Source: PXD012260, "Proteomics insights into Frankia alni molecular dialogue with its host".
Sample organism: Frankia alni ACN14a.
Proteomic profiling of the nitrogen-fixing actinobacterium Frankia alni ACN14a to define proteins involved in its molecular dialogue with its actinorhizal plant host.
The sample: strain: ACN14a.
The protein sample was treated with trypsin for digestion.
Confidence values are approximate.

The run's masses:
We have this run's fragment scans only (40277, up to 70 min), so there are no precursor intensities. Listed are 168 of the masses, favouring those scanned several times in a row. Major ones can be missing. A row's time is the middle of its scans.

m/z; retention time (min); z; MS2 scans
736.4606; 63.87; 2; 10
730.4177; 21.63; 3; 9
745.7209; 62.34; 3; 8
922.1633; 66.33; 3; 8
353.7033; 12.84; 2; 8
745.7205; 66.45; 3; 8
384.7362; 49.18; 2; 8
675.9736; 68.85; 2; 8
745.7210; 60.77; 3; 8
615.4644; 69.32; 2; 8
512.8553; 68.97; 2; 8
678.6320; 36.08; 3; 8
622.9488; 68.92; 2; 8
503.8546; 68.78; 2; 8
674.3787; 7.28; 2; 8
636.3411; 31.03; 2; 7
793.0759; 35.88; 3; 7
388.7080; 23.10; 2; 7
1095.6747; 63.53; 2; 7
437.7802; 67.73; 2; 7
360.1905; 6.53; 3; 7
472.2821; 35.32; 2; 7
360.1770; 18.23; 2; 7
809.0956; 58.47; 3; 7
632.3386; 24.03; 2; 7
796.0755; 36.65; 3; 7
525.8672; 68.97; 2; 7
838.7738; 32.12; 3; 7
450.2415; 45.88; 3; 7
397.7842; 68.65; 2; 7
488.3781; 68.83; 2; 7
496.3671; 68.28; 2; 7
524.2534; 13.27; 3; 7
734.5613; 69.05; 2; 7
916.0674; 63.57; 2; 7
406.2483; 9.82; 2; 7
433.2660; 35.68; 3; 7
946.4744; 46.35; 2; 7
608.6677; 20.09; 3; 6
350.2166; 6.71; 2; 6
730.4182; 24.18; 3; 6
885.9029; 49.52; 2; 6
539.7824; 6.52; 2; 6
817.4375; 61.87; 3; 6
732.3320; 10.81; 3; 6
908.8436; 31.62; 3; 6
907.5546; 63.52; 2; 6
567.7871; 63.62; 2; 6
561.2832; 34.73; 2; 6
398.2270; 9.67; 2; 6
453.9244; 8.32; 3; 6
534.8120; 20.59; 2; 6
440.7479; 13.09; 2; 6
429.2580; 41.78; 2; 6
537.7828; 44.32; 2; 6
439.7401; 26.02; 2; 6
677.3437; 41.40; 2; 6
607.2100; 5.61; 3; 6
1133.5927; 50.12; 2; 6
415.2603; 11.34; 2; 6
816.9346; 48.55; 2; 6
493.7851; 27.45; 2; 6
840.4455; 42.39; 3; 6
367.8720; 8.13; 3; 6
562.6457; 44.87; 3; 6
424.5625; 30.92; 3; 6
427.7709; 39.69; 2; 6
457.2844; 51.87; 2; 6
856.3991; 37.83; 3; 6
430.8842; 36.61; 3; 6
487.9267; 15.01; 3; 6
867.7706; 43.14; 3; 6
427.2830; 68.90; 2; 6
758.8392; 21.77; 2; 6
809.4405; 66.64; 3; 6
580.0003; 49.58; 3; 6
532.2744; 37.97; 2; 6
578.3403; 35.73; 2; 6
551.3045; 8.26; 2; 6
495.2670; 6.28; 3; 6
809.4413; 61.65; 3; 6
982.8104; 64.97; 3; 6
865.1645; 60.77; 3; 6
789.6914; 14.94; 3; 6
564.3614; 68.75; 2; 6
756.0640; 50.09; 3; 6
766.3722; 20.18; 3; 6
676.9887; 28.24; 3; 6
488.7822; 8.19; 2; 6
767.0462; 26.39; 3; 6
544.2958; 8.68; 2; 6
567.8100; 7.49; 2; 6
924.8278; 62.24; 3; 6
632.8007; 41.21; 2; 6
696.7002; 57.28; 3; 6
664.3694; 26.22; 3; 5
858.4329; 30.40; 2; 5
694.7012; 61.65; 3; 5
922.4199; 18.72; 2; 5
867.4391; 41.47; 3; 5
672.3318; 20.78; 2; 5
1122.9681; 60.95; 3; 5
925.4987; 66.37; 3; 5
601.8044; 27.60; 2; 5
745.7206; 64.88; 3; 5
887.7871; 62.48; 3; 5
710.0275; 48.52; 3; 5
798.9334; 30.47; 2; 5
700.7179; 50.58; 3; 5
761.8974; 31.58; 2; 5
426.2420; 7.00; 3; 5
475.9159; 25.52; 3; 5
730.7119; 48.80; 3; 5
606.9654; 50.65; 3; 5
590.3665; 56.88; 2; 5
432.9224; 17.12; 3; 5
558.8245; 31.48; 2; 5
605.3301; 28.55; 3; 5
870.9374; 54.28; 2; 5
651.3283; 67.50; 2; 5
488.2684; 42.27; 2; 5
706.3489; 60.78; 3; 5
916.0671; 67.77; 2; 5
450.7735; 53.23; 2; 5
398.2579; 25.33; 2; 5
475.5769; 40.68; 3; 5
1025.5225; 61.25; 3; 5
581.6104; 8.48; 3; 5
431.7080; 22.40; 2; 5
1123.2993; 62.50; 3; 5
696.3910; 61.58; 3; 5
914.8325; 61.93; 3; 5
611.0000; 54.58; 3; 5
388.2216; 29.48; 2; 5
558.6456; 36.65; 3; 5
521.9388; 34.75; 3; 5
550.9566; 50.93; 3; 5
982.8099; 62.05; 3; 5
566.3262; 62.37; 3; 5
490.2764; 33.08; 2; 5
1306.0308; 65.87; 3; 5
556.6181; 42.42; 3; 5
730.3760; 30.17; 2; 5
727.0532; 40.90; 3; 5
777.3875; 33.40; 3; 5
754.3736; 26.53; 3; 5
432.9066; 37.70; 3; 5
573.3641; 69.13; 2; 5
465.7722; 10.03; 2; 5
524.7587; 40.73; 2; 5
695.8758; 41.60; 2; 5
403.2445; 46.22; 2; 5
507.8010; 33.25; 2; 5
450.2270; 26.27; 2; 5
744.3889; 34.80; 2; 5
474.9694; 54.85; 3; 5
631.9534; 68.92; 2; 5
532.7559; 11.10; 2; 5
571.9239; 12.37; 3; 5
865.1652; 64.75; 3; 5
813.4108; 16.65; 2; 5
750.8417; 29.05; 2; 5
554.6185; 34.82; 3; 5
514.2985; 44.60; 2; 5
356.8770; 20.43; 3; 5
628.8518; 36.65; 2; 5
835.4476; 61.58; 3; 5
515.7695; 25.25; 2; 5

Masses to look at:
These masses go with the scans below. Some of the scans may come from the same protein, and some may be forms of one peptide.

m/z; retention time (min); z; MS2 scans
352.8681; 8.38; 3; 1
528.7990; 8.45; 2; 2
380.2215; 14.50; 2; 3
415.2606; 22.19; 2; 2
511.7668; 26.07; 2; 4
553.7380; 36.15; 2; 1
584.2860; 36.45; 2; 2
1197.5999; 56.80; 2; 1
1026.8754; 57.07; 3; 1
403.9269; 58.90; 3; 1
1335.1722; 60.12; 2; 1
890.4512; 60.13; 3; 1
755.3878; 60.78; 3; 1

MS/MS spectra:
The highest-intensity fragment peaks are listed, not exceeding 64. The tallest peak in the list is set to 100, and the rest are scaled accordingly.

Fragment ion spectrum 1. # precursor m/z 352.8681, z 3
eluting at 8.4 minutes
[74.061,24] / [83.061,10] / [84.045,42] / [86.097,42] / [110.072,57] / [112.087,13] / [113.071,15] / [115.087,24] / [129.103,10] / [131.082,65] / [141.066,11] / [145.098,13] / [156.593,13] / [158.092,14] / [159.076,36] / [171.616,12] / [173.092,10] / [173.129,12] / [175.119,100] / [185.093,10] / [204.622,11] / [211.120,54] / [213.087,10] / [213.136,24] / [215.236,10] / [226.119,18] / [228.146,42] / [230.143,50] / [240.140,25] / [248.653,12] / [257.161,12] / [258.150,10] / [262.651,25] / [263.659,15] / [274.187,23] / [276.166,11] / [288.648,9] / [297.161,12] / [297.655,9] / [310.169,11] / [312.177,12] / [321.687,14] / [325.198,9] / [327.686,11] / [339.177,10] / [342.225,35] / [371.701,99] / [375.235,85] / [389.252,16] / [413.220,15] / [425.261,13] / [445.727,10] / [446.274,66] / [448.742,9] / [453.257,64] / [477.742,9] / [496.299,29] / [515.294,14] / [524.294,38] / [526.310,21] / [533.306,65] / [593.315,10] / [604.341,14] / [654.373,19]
First choice: ARPQASATVR
Conf.: 0.99
Other contenders: nothing close
Source protein: Pyridoxamine 5'-phosphate oxidase N-terminal domain-containing protein (FRAAL3662, Q0RJK7)
Ion assignments: 74.061 = T immonium, 84.045 = Q-NH3 immonium, 112.087 = R-NH3 immonium, 131.082 = int(AS-CO), 141.066 = int(AS-H2O), 145.098 = int(AT-CO), 158.092 = y1-NH3, 159.076 = int(AS), 173.092 = int(AT), 175.119 = y1, 211.120 = b2-NH3, 226.119 = int(PQ), 228.146 = b2, 257.161 = y2-NH3, 258.150 = y5-H2O^2+, 262.651 = b5^2+, 274.187 = y2, 297.161 = b6-H2O^2+, 297.655 = b6-NH3^2+, 325.198 = b3, 375.235 = y3, 425.261 = a4, 446.274 = y4, 453.257 = b4, 496.299 = a5, 515.294 = y5-H2O, 524.294 = b5, 533.306 = y5, 593.315 = b6-H2O, 604.341 = y6

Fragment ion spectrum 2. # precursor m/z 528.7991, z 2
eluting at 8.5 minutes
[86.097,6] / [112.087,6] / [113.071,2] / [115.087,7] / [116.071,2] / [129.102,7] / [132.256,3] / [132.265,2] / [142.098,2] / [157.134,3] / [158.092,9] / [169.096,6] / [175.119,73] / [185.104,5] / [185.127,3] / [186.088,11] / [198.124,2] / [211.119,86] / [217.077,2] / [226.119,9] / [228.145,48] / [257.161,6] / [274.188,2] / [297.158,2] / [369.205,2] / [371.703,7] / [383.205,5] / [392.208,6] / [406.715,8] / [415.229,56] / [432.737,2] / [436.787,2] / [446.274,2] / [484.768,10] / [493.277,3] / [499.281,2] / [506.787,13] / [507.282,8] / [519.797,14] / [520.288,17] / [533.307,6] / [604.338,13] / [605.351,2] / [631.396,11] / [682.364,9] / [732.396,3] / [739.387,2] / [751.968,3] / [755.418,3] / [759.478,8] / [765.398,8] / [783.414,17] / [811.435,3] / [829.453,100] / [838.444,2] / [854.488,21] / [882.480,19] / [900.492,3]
Same neutral mass as scan 1, at another charge and at about the same time. Shared peaks include scan 1's b2, y1, y2, y4, y5 and y6.
First choice: ARPQASATVR
Conf.: 0.99
Other contenders: nothing close
Source protein: Pyridoxamine 5'-phosphate oxidase N-terminal domain-containing protein (FRAAL3662, Q0RJK7)
Ion assignments: 112.087 = R-NH3 immonium, 158.092 = y1-NH3, 175.119 = y1, 198.124 = int(PQ-CO), 211.119 = b2-NH3, 226.119 = int(PQ), 228.145 = b2, 257.161 = y2-NH3, 274.188 = y2, 297.158 = b6-H2O^2+, 383.205 = b8-H2O^2+, 392.208 = b8^2+, 406.715 = y8-NH3^2+, 415.229 = y8^2+, 432.737 = b9-H2O^2+, 446.274 = y4, 484.768 = y9-NH3^2+, 493.277 = y9^2+, 519.797 = precursor-H2O^2+, 520.288 = precursor-NH3^2+, 533.307 = y5, 604.338 = y6, 682.364 = b7, 732.396 = y7, 755.418 = a8, 765.398 = b8-H2O, 783.414 = b8, 811.435 = y8-H2O, 829.453 = y8, 854.488 = a9, 882.480 = b9

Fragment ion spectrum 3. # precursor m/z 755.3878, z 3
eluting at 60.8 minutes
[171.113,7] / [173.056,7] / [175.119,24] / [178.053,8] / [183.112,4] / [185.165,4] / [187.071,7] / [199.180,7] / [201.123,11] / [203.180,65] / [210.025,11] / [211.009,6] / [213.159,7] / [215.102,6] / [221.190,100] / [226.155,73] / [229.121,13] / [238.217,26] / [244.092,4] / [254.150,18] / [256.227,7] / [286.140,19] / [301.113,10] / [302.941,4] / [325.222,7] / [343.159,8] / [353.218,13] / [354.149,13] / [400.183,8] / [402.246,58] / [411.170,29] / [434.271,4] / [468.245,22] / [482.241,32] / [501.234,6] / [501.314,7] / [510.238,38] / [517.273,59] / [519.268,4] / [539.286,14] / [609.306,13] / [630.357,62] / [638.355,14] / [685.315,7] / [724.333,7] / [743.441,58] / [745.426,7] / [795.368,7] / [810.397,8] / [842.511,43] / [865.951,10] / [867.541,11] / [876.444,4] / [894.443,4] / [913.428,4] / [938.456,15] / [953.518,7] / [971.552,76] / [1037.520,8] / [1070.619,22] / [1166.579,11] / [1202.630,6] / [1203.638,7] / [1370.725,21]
First choice: unassigned

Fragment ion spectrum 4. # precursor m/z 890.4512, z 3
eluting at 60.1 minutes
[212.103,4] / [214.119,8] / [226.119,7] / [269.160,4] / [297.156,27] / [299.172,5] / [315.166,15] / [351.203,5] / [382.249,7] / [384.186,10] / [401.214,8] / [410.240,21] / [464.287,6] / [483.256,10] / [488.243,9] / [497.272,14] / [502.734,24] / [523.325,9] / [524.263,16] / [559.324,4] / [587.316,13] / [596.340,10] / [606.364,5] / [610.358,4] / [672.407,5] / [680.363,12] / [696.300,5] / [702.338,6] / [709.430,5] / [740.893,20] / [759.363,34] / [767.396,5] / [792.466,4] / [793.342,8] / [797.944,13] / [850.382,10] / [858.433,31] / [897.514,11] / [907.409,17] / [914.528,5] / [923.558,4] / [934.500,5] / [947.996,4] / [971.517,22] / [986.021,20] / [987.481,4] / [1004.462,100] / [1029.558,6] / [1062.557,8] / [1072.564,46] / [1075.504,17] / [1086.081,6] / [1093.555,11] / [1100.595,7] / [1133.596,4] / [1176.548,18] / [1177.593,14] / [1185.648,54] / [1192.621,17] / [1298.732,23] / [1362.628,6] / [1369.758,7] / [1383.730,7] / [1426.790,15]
First choice: VNTISPGPVLTDLWTAPGGPGDMFAR
Conf.: 0.90
Other contenders: nothing close
Source protein: Oxidoreductase short-chain type dehydrogenase/reductase (FRAAL4633, Q0RGW1)
Ion assignments: 212.103 = int(PGG), 214.119 = b2, 226.119 = int(APG), 297.156 = b3-H2O, 315.166 = b3, 351.203 = int(PGPV), 410.240 = b4-H2O, 464.287 = int(PGPVL), 497.272 = b5-H2O, 502.734 = y10^2+, 524.263 = y4, 850.382 = y8, 907.409 = y9, 1004.462 = y10, 1075.504 = y11, 1176.548 = y12, 1362.628 = y13

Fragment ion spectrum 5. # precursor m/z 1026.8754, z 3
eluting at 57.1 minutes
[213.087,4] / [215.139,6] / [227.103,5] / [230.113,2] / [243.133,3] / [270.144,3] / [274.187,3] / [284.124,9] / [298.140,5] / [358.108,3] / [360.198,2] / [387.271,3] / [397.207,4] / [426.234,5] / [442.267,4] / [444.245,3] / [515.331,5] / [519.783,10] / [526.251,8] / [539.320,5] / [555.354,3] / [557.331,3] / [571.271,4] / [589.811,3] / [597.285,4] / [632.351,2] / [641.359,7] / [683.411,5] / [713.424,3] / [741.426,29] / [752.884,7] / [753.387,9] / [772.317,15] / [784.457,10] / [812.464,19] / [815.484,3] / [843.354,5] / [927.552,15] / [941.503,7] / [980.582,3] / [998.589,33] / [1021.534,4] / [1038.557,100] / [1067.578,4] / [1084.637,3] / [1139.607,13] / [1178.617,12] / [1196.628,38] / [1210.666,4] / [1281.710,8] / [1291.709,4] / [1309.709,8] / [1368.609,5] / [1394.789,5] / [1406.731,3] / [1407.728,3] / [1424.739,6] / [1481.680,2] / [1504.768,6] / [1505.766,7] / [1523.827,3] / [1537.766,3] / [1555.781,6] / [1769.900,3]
First choice: TITGALKELAPDALEMDLGTPEAPEQLVR
Conf.: 0.99
Other contenders: nothing close
Source protein: Oxidoreductase short-chain type dehydrogenase/reductase (FRAAL4633, Q0RGW1)
Ion assignments: 213.087 = int(PD), 215.139 = b2, 227.103 = int(PE), 230.113 = int(TGA), 243.133 = int(EL), 274.187 = y2, 284.124 = int(APD), 298.140 = int(PEA), 387.271 = y3, 397.207 = int(LAPD), 426.234 = b5-H2O, 442.267 = int(ALKE), 444.245 = b5, 515.331 = y4, 519.783 = y9^2+, 526.251 = int(PDALE), 539.320 = b6-H2O, 557.331 = b6, 589.811 = y11-H2O^2+, 632.351 = b13-H2O^2+, 641.359 = b13^2+, 741.426 = y6, 812.464 = y7, 927.552 = b9, 941.503 = y8, 980.582 = b10-H2O, 998.589 = b10, 1021.534 = y9-NH3, 1038.557 = y9, 1139.607 = y10, 1178.617 = y11-H2O, 1196.628 = y11, 1210.666 = b12, 1281.710 = b13, 1291.709 = y12-H2O, 1309.709 = y12, 1394.789 = b14, 1406.731 = y13-H2O, 1407.728 = y13-H2O iso1, 1424.739 = y13, 1523.827 = b15, 1537.766 = y14-H2O, 1555.781 = y14, 1769.900 = b17

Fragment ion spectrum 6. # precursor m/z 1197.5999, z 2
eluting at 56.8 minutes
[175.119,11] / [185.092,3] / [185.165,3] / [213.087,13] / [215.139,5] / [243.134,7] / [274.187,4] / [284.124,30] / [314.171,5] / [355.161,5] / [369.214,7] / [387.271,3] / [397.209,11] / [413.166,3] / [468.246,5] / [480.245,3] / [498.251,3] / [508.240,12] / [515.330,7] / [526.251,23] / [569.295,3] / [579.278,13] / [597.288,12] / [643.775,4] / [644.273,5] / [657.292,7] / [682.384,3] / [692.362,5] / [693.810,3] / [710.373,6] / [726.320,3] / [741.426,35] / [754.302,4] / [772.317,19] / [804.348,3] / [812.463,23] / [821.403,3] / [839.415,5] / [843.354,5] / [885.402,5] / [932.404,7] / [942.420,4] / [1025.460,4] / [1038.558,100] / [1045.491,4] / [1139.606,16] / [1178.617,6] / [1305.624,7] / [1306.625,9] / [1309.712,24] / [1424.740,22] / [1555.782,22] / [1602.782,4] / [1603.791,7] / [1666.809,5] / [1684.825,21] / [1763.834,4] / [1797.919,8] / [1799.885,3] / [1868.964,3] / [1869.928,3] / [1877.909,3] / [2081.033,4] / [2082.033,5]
Compared with scan 5, the neutral mass is about 684.42 Da lighter. Recurring here: scan 5's y4, y6, y7, y9, y10, y12, y13 and y14. Shifted by that mass: scan 5's b9 to 243.134 (b2 here), b10 to 314.171 (b3 here), b12 to 526.251 (b5 here), b13 to 597.288 (b6 here), b14 to 710.373 (b7 here).
First choice: ELAPDALEMDLGTPEAPEQLVR
Conf.: 0.99
Other contenders: nothing close
Source protein: Oxidoreductase short-chain type dehydrogenase/reductase (FRAAL4633, Q0RGW1)
Ion assignments: 175.119 = y1, 185.092 = int(PD-CO), 213.087 = int(PD), 215.139 = a2, 243.134 = b2, 274.187 = y2, 284.124 = int(APD), 314.171 = b3, 355.161 = int(PEQ), 369.214 = int(LGTP), 387.271 = y3, 397.209 = int(LAPD), 468.246 = int(PEQL), 508.240 = b5-H2O, 515.330 = y4, 526.251 = b5, 569.295 = a6, 579.278 = b6-H2O, 597.288 = b6, 657.292 = int(PDALEM), 692.362 = b7-H2O, 710.373 = b7, 741.426 = y6, 812.463 = y7, 821.403 = b8-H2O, 839.415 = b8, 1038.558 = y9, 1139.606 = y10, 1178.617 = y11-H2O, 1309.712 = y12, 1424.740 = y13, 1555.782 = y14, 1666.809 = y15-H2O, 1684.825 = y15, 1797.919 = y16, 2081.033 = y19, 2082.033 = y19 iso1

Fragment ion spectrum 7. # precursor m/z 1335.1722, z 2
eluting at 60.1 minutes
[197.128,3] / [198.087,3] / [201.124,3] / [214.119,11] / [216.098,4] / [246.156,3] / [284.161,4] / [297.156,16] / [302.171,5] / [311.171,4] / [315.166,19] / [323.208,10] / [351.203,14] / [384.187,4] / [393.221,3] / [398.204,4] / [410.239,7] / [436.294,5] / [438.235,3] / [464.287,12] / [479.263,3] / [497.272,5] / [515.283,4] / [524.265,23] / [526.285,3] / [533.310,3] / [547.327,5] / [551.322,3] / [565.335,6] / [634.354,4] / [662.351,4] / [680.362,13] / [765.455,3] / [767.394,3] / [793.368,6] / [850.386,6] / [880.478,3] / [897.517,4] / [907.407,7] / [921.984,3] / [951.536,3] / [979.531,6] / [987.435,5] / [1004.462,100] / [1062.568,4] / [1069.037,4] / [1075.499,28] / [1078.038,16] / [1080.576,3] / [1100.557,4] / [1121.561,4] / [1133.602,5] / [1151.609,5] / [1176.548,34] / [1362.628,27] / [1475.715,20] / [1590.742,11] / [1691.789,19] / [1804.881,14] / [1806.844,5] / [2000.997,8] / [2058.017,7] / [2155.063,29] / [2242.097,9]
The same neutral mass as scan 4, at another charge and at about the same time. Recurring here: that scan's b3, y4, y8, y9, y10, y11, y12 and y13.
First choice: VNTISPGPVLTDLWTAPGGPGDMFAR
Conf.: 0.99
Other contenders: nothing close
Source protein: Oxidoreductase short-chain type dehydrogenase/reductase (FRAAL4633, Q0RGW1)
Ion assignments: 197.128 = int(PV), 198.087 = int(NT-H2O), 201.124 = int(IS), 214.119 = b2, 216.098 = int(NT), 246.156 = y2, 284.161 = int(TIS-H2O), 297.156 = b3-H2O, 302.171 = int(TIS), 315.166 = b3, 351.203 = int(PGPV), 393.221 = y3, 410.239 = b4-H2O, 464.287 = int(PGPVL), 497.272 = b5-H2O, 515.283 = b5, 524.265 = y4, 526.285 = int(PVLTD), 565.335 = int(PGPVLT), 793.368 = y7, 850.386 = y8, 907.407 = y9, 987.435 = y10-NH3, 1004.462 = y10, 1069.037 = y21-H2O^2+, 1075.499 = y11, 1078.038 = y21^2+, 1121.561 = y22^2+, 1176.548 = y12, 1362.628 = y13, 1475.715 = y14, 1590.742 = y15, 1691.789 = y16, 1804.881 = y17, 2000.997 = y19, 2058.017 = y20, 2155.063 = y21, 2242.097 = y22

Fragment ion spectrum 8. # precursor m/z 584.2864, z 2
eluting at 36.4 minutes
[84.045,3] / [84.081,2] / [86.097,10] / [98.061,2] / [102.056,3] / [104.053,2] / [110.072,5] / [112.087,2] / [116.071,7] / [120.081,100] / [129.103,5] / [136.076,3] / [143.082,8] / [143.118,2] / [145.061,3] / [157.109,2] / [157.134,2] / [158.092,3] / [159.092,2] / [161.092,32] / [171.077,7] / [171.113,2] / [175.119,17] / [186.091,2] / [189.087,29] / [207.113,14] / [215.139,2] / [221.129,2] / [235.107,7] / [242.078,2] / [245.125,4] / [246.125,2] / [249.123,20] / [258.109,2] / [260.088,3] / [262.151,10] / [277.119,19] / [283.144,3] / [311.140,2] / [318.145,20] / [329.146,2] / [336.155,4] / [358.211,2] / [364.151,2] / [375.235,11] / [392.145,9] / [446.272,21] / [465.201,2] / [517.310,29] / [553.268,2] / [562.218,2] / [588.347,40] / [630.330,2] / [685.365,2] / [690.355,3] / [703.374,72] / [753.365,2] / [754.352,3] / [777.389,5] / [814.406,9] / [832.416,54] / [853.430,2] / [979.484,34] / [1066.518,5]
First choice: TSFEDAAALSR
Conf.: 0.99
Other contenders: nothing close
Source protein: Pyridoxamine 5'-phosphate oxidase N-terminal domain-containing protein (FRAAL3662, Q0RJK7)
Ion assignments: 84.045 = E-H2O immonium, 86.097 = L/I immonium, 102.056 = E immonium, 112.087 = R-NH3 immonium, 120.081 = F immonium, 143.082 = int(AA), 157.109 = y1-H2O, 158.092 = y1-NH3, 161.092 = a2, 171.077 = b2-H2O, 175.119 = y1, 189.087 = b2, 207.113 = int(SF-CO), 235.107 = int(SF), 245.125 = y2-NH3, 249.123 = int(FE-CO), 258.109 = int(DAA), 262.151 = y2, 277.119 = int(FE), 318.145 = b3-H2O, 329.146 = int(DAAA), 336.155 = b3, 358.211 = y3-NH3, 364.151 = int(SFE), 375.235 = y3, 392.145 = int(FED), 446.272 = y4, 465.201 = b4, 517.310 = y5, 562.218 = b5-H2O, 588.347 = y6, 685.365 = y7-H2O, 703.374 = y7, 814.406 = y8-H2O, 832.416 = y8, 979.484 = y9, 1066.518 = y10

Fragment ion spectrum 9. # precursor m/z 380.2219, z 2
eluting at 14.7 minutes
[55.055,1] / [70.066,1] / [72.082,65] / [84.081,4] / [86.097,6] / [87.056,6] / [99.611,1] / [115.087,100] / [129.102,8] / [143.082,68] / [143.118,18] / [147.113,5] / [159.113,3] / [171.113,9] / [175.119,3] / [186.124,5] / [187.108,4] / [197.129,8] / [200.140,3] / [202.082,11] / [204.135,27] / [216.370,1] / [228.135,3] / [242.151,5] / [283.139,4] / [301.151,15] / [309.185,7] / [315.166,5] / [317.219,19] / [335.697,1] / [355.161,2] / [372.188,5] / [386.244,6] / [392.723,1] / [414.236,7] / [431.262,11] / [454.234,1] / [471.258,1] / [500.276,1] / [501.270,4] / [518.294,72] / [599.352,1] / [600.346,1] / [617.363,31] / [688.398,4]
First choice: AAVSNLGK
Conf.: 0.99
Other contenders: nothing close
Source protein: Oxidoreductase short-chain type dehydrogenase/reductase (FRAAL4633, Q0RGW1)
Ion assignments: 72.082 = V immonium, 84.081 = K-NH3 immonium, 86.097 = L/I immonium, 87.056 = N immonium, 115.087 = a2, 129.102 = y1-H2O, 143.082 = b2, 143.118 = int(AV-CO), 147.113 = y1, 171.113 = int(AV), 186.124 = y2-H2O, 187.108 = y2-NH3, 200.140 = int(NL-CO), 202.082 = int(SN), 204.135 = y2, 228.135 = int(NL), 242.151 = b3, 283.139 = int(VSN-H2O), 301.151 = int(VSN), 309.185 = y6^2+, 315.166 = int(SNL), 317.219 = y3, 335.697 = y7-H2O^2+, 372.188 = int(AVSN), 414.236 = y4-NH3, 431.262 = y4, 501.270 = y5-NH3, 518.294 = y5, 599.352 = y6-H2O, 617.363 = y6, 688.398 = y7

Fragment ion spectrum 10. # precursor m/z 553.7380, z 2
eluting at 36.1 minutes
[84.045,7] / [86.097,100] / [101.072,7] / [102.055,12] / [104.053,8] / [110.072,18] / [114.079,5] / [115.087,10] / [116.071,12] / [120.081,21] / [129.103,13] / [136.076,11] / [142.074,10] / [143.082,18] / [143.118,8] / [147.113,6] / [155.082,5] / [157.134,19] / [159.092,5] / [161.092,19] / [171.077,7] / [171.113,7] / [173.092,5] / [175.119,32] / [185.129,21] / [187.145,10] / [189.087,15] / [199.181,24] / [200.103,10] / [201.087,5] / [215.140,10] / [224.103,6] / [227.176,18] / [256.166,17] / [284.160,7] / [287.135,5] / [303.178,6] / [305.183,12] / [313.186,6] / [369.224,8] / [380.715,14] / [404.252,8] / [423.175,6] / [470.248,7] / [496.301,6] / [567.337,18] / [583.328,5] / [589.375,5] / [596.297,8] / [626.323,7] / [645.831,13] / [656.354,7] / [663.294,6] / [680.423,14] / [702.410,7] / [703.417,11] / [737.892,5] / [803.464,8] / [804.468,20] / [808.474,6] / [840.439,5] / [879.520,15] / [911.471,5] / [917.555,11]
First choice: no reliable match

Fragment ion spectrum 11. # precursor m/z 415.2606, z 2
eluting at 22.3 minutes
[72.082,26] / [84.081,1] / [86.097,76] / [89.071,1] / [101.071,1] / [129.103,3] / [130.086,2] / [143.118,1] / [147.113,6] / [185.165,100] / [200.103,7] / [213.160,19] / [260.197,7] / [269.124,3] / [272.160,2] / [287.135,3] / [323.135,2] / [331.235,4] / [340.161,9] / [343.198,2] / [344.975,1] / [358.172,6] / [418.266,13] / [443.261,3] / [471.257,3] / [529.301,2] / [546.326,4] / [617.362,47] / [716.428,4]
First choice: LVAQSALK
Conf.: 0.99
Other contenders: nothing close
Source protein: Oxidoreductase short-chain type dehydrogenase/reductase (FRAAL4633, Q0RGW1)
Ion assignments: 72.082 = V immonium, 84.081 = K-NH3 immonium, 86.097 = L/I immonium, 101.071 = Q immonium, 129.103 = y1-H2O, 130.086 = y1-NH3, 147.113 = y1, 185.165 = a2, 200.103 = int(AQ), 213.160 = b2, 260.197 = y2, 269.124 = int(AQS-H2O), 272.160 = int(SAL), 287.135 = int(AQS), 331.235 = y3, 358.172 = int(AQSA), 418.266 = y4, 529.301 = y5-NH3, 546.326 = y5, 617.362 = y6, 716.428 = y7

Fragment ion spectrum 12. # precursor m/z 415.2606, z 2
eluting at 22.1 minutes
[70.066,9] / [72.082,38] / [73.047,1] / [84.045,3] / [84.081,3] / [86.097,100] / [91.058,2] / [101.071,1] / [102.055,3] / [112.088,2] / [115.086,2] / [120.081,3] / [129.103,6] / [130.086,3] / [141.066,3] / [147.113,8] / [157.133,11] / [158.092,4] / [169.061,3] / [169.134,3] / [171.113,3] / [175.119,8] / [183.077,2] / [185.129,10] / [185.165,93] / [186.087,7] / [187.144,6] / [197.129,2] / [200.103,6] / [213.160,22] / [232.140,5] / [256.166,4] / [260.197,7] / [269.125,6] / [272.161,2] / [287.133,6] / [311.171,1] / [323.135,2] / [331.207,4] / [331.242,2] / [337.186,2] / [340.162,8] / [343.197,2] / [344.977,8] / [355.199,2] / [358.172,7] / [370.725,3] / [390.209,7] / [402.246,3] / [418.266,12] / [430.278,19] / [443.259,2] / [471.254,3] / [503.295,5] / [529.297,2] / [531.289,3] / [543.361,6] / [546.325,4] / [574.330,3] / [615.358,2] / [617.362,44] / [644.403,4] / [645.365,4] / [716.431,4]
Same precursor as scan 11 and at about the same time. The peaks in common include scan 11's b2, y1, y2, y4, y5, y6 and y7.
First choice: LVAQSALK
Conf.: 0.99
Other contenders: nothing close
Source protein: Oxidoreductase short-chain type dehydrogenase/reductase (FRAAL4633, Q0RGW1)
Ion assignments: 72.082 = V immonium, 84.045 = Q-NH3 immonium, 84.081 = K-NH3 immonium, 86.097 = L/I immonium, 101.071 = Q immonium, 129.103 = y1-H2O, 130.086 = y1-NH3, 147.113 = y1, 171.113 = int(VA), 185.165 = a2, 200.103 = int(AQ), 213.160 = b2, 260.197 = y2, 269.125 = int(AQS-H2O), 272.161 = int(SAL), 287.133 = int(AQS), 358.172 = int(AQSA), 418.266 = y4, 529.297 = y5-NH3, 546.325 = y5, 617.362 = y6, 716.431 = y7
Probably co-isolated: LAAAIGASR (2+, m/z 415.25): 175.119 = y1, 185.129 = b2, 256.166 = b3, 390.209 = y4, 503.295 = y5, 574.330 = y6, 645.365 = y7

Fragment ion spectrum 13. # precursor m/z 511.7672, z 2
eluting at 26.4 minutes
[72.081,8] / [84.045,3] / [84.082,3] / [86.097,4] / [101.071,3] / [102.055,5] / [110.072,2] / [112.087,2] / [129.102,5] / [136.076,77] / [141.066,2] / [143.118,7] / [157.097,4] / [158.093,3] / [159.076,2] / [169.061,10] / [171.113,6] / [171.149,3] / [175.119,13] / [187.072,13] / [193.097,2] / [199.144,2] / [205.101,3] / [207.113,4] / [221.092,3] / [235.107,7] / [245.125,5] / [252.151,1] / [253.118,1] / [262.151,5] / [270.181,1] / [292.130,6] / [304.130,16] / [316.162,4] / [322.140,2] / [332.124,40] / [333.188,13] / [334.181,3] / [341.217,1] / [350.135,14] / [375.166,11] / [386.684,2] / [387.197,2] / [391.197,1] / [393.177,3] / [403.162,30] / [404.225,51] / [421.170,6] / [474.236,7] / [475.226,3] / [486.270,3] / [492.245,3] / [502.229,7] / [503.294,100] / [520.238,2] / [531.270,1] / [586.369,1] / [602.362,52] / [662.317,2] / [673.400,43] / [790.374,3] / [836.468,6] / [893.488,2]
First choice: EGYAVVAASR
Conf.: 0.99
Other contenders: nothing close
Source protein: Oxidoreductase short-chain type dehydrogenase/reductase (FRAAL4633, Q0RGW1)
Ion assignments: 72.081 = V immonium, 84.045 = E-H2O immonium, 102.055 = a1, 112.087 = R-NH3 immonium, 136.076 = Y immonium, 143.118 = int(AV-CO), 158.093 = y1-NH3, 159.076 = a2, 169.061 = b2-H2O, 171.113 = int(AV), 171.149 = int(VV-CO), 175.119 = y1, 187.072 = b2, 193.097 = int(GY-CO), 199.144 = int(VV), 207.113 = int(YA-CO), 221.092 = int(GY), 235.107 = int(YA), 245.125 = y2-NH3, 252.151 = y5^2+, 262.151 = y2, 270.181 = int(AVV), 292.130 = int(GYA), 316.162 = y3-NH3, 322.140 = a3, 332.124 = b3-H2O, 333.188 = y3, 341.217 = int(AVVA), 350.135 = b3, 387.197 = y4-NH3, 391.197 = int(GYAV), 393.177 = a4, 403.162 = b4-H2O, 404.225 = y4, 421.170 = b4, 486.270 = y5-NH3, 492.245 = a5, 502.229 = b5-H2O, 503.294 = y5, 520.238 = b5, 602.362 = y6, 673.400 = y7, 836.468 = y8, 893.488 = y9

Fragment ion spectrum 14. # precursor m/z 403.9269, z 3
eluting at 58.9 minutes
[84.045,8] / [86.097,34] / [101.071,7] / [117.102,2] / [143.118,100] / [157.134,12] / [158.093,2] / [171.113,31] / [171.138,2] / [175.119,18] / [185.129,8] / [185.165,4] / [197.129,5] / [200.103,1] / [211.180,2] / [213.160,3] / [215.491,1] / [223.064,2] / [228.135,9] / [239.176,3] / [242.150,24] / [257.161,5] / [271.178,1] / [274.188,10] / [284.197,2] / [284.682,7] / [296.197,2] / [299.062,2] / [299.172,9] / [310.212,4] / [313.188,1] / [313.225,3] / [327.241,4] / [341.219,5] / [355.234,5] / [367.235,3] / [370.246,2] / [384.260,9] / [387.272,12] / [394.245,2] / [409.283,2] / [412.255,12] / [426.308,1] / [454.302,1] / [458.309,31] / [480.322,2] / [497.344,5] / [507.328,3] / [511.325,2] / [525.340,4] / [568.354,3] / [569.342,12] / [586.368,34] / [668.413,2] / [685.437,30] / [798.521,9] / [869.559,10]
First choice: GIGLAIVQALVR
Conf.: 0.99
Other contenders: nothing close
Source protein: Oxidoreductase short-chain type dehydrogenase/reductase (FRAAL4633, Q0RGW1)
Ion assignments: 84.045 = Q-NH3 immonium, 86.097 = L/I immonium, 101.071 = Q immonium, 143.118 = a2, 157.134 = int(LA-CO), 158.093 = y1-NH3, 171.113 = b2, 175.119 = y1, 185.129 = int(LA), 185.165 = int(IV-CO), 200.103 = int(QA), 213.160 = int(IV), 228.135 = b3, 242.150 = int(GLA), 257.161 = y2-NH3, 274.188 = y2, 284.197 = int(IGL), 299.172 = int(VQA), 313.188 = int(QAL), 313.225 = a4, 341.219 = b4, 355.234 = int(IGLA), 370.246 = y3-NH3, 384.260 = a5, 387.272 = y3, 394.245 = b5-H2O, 412.255 = b5, 458.309 = y4, 497.344 = a6, 507.328 = b6-H2O, 525.340 = b6, 569.342 = y5-NH3, 586.368 = y5, 668.413 = y6-NH3, 685.437 = y6, 798.521 = y7, 869.559 = y8

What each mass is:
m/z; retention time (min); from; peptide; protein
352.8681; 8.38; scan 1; ARPQASATVR; Pyridoxamine 5'-phosphate oxidase N-terminal domain-containing protein (Q0RJK7)
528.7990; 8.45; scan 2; ARPQASATVR; Pyridoxamine 5'-phosphate oxidase N-terminal domain-containing protein (Q0RJK7)
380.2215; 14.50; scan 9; AAVSNLGK; Oxidoreductase short-chain type dehydrogenase/reductase (Q0RGW1)
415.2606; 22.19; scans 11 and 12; LVAQSALK; Oxidoreductase short-chain type dehydrogenase/reductase (Q0RGW1)
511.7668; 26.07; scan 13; EGYAVVAASR; Oxidoreductase short-chain type dehydrogenase/reductase (Q0RGW1)
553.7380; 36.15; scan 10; unknown; -
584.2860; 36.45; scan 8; TSFEDAAALSR; Pyridoxamine 5'-phosphate oxidase N-terminal domain-containing protein (Q0RJK7)
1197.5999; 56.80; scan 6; ELAPDALEMDLGTPEAPEQLVR; Oxidoreductase short-chain type dehydrogenase/reductase (Q0RGW1)
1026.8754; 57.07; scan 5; TITGALKELAPDALEMDLGTPEAPEQLVR; Oxidoreductase short-chain type dehydrogenase/reductase (Q0RGW1)
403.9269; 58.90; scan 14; GIGLAIVQALVR; Oxidoreductase short-chain type dehydrogenase/reductase (Q0RGW1)
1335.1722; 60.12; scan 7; VNTISPGPVLTDLWTAPGGPGDMFAR; Oxidoreductase short-chain type dehydrogenase/reductase (Q0RGW1)
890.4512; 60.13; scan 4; VNTISPGPVLTDLWTAPGGPGDMFAR; Oxidoreductase short-chain type dehydrogenase/reductase (Q0RGW1)
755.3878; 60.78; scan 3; unknown; -

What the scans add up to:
- Scans 1, 2 and 8: 2 peptides of Pyridoxamine 5'-phosphate oxidase N-terminal domain-containing protein (FRAAL3662, Q0RJK7). These scans cover residues 2-12 and 64-73 of its 145 residues.
- Scans 4, 5, 6, 7, 9, 11, 12, 13 and 14: 7 peptides of Oxidoreductase short-chain type dehydrogenase/reductase (FRAAL4633, Q0RGW1). These scans cover residues 7-57, 135-150 and 163-188 of its 248 residues.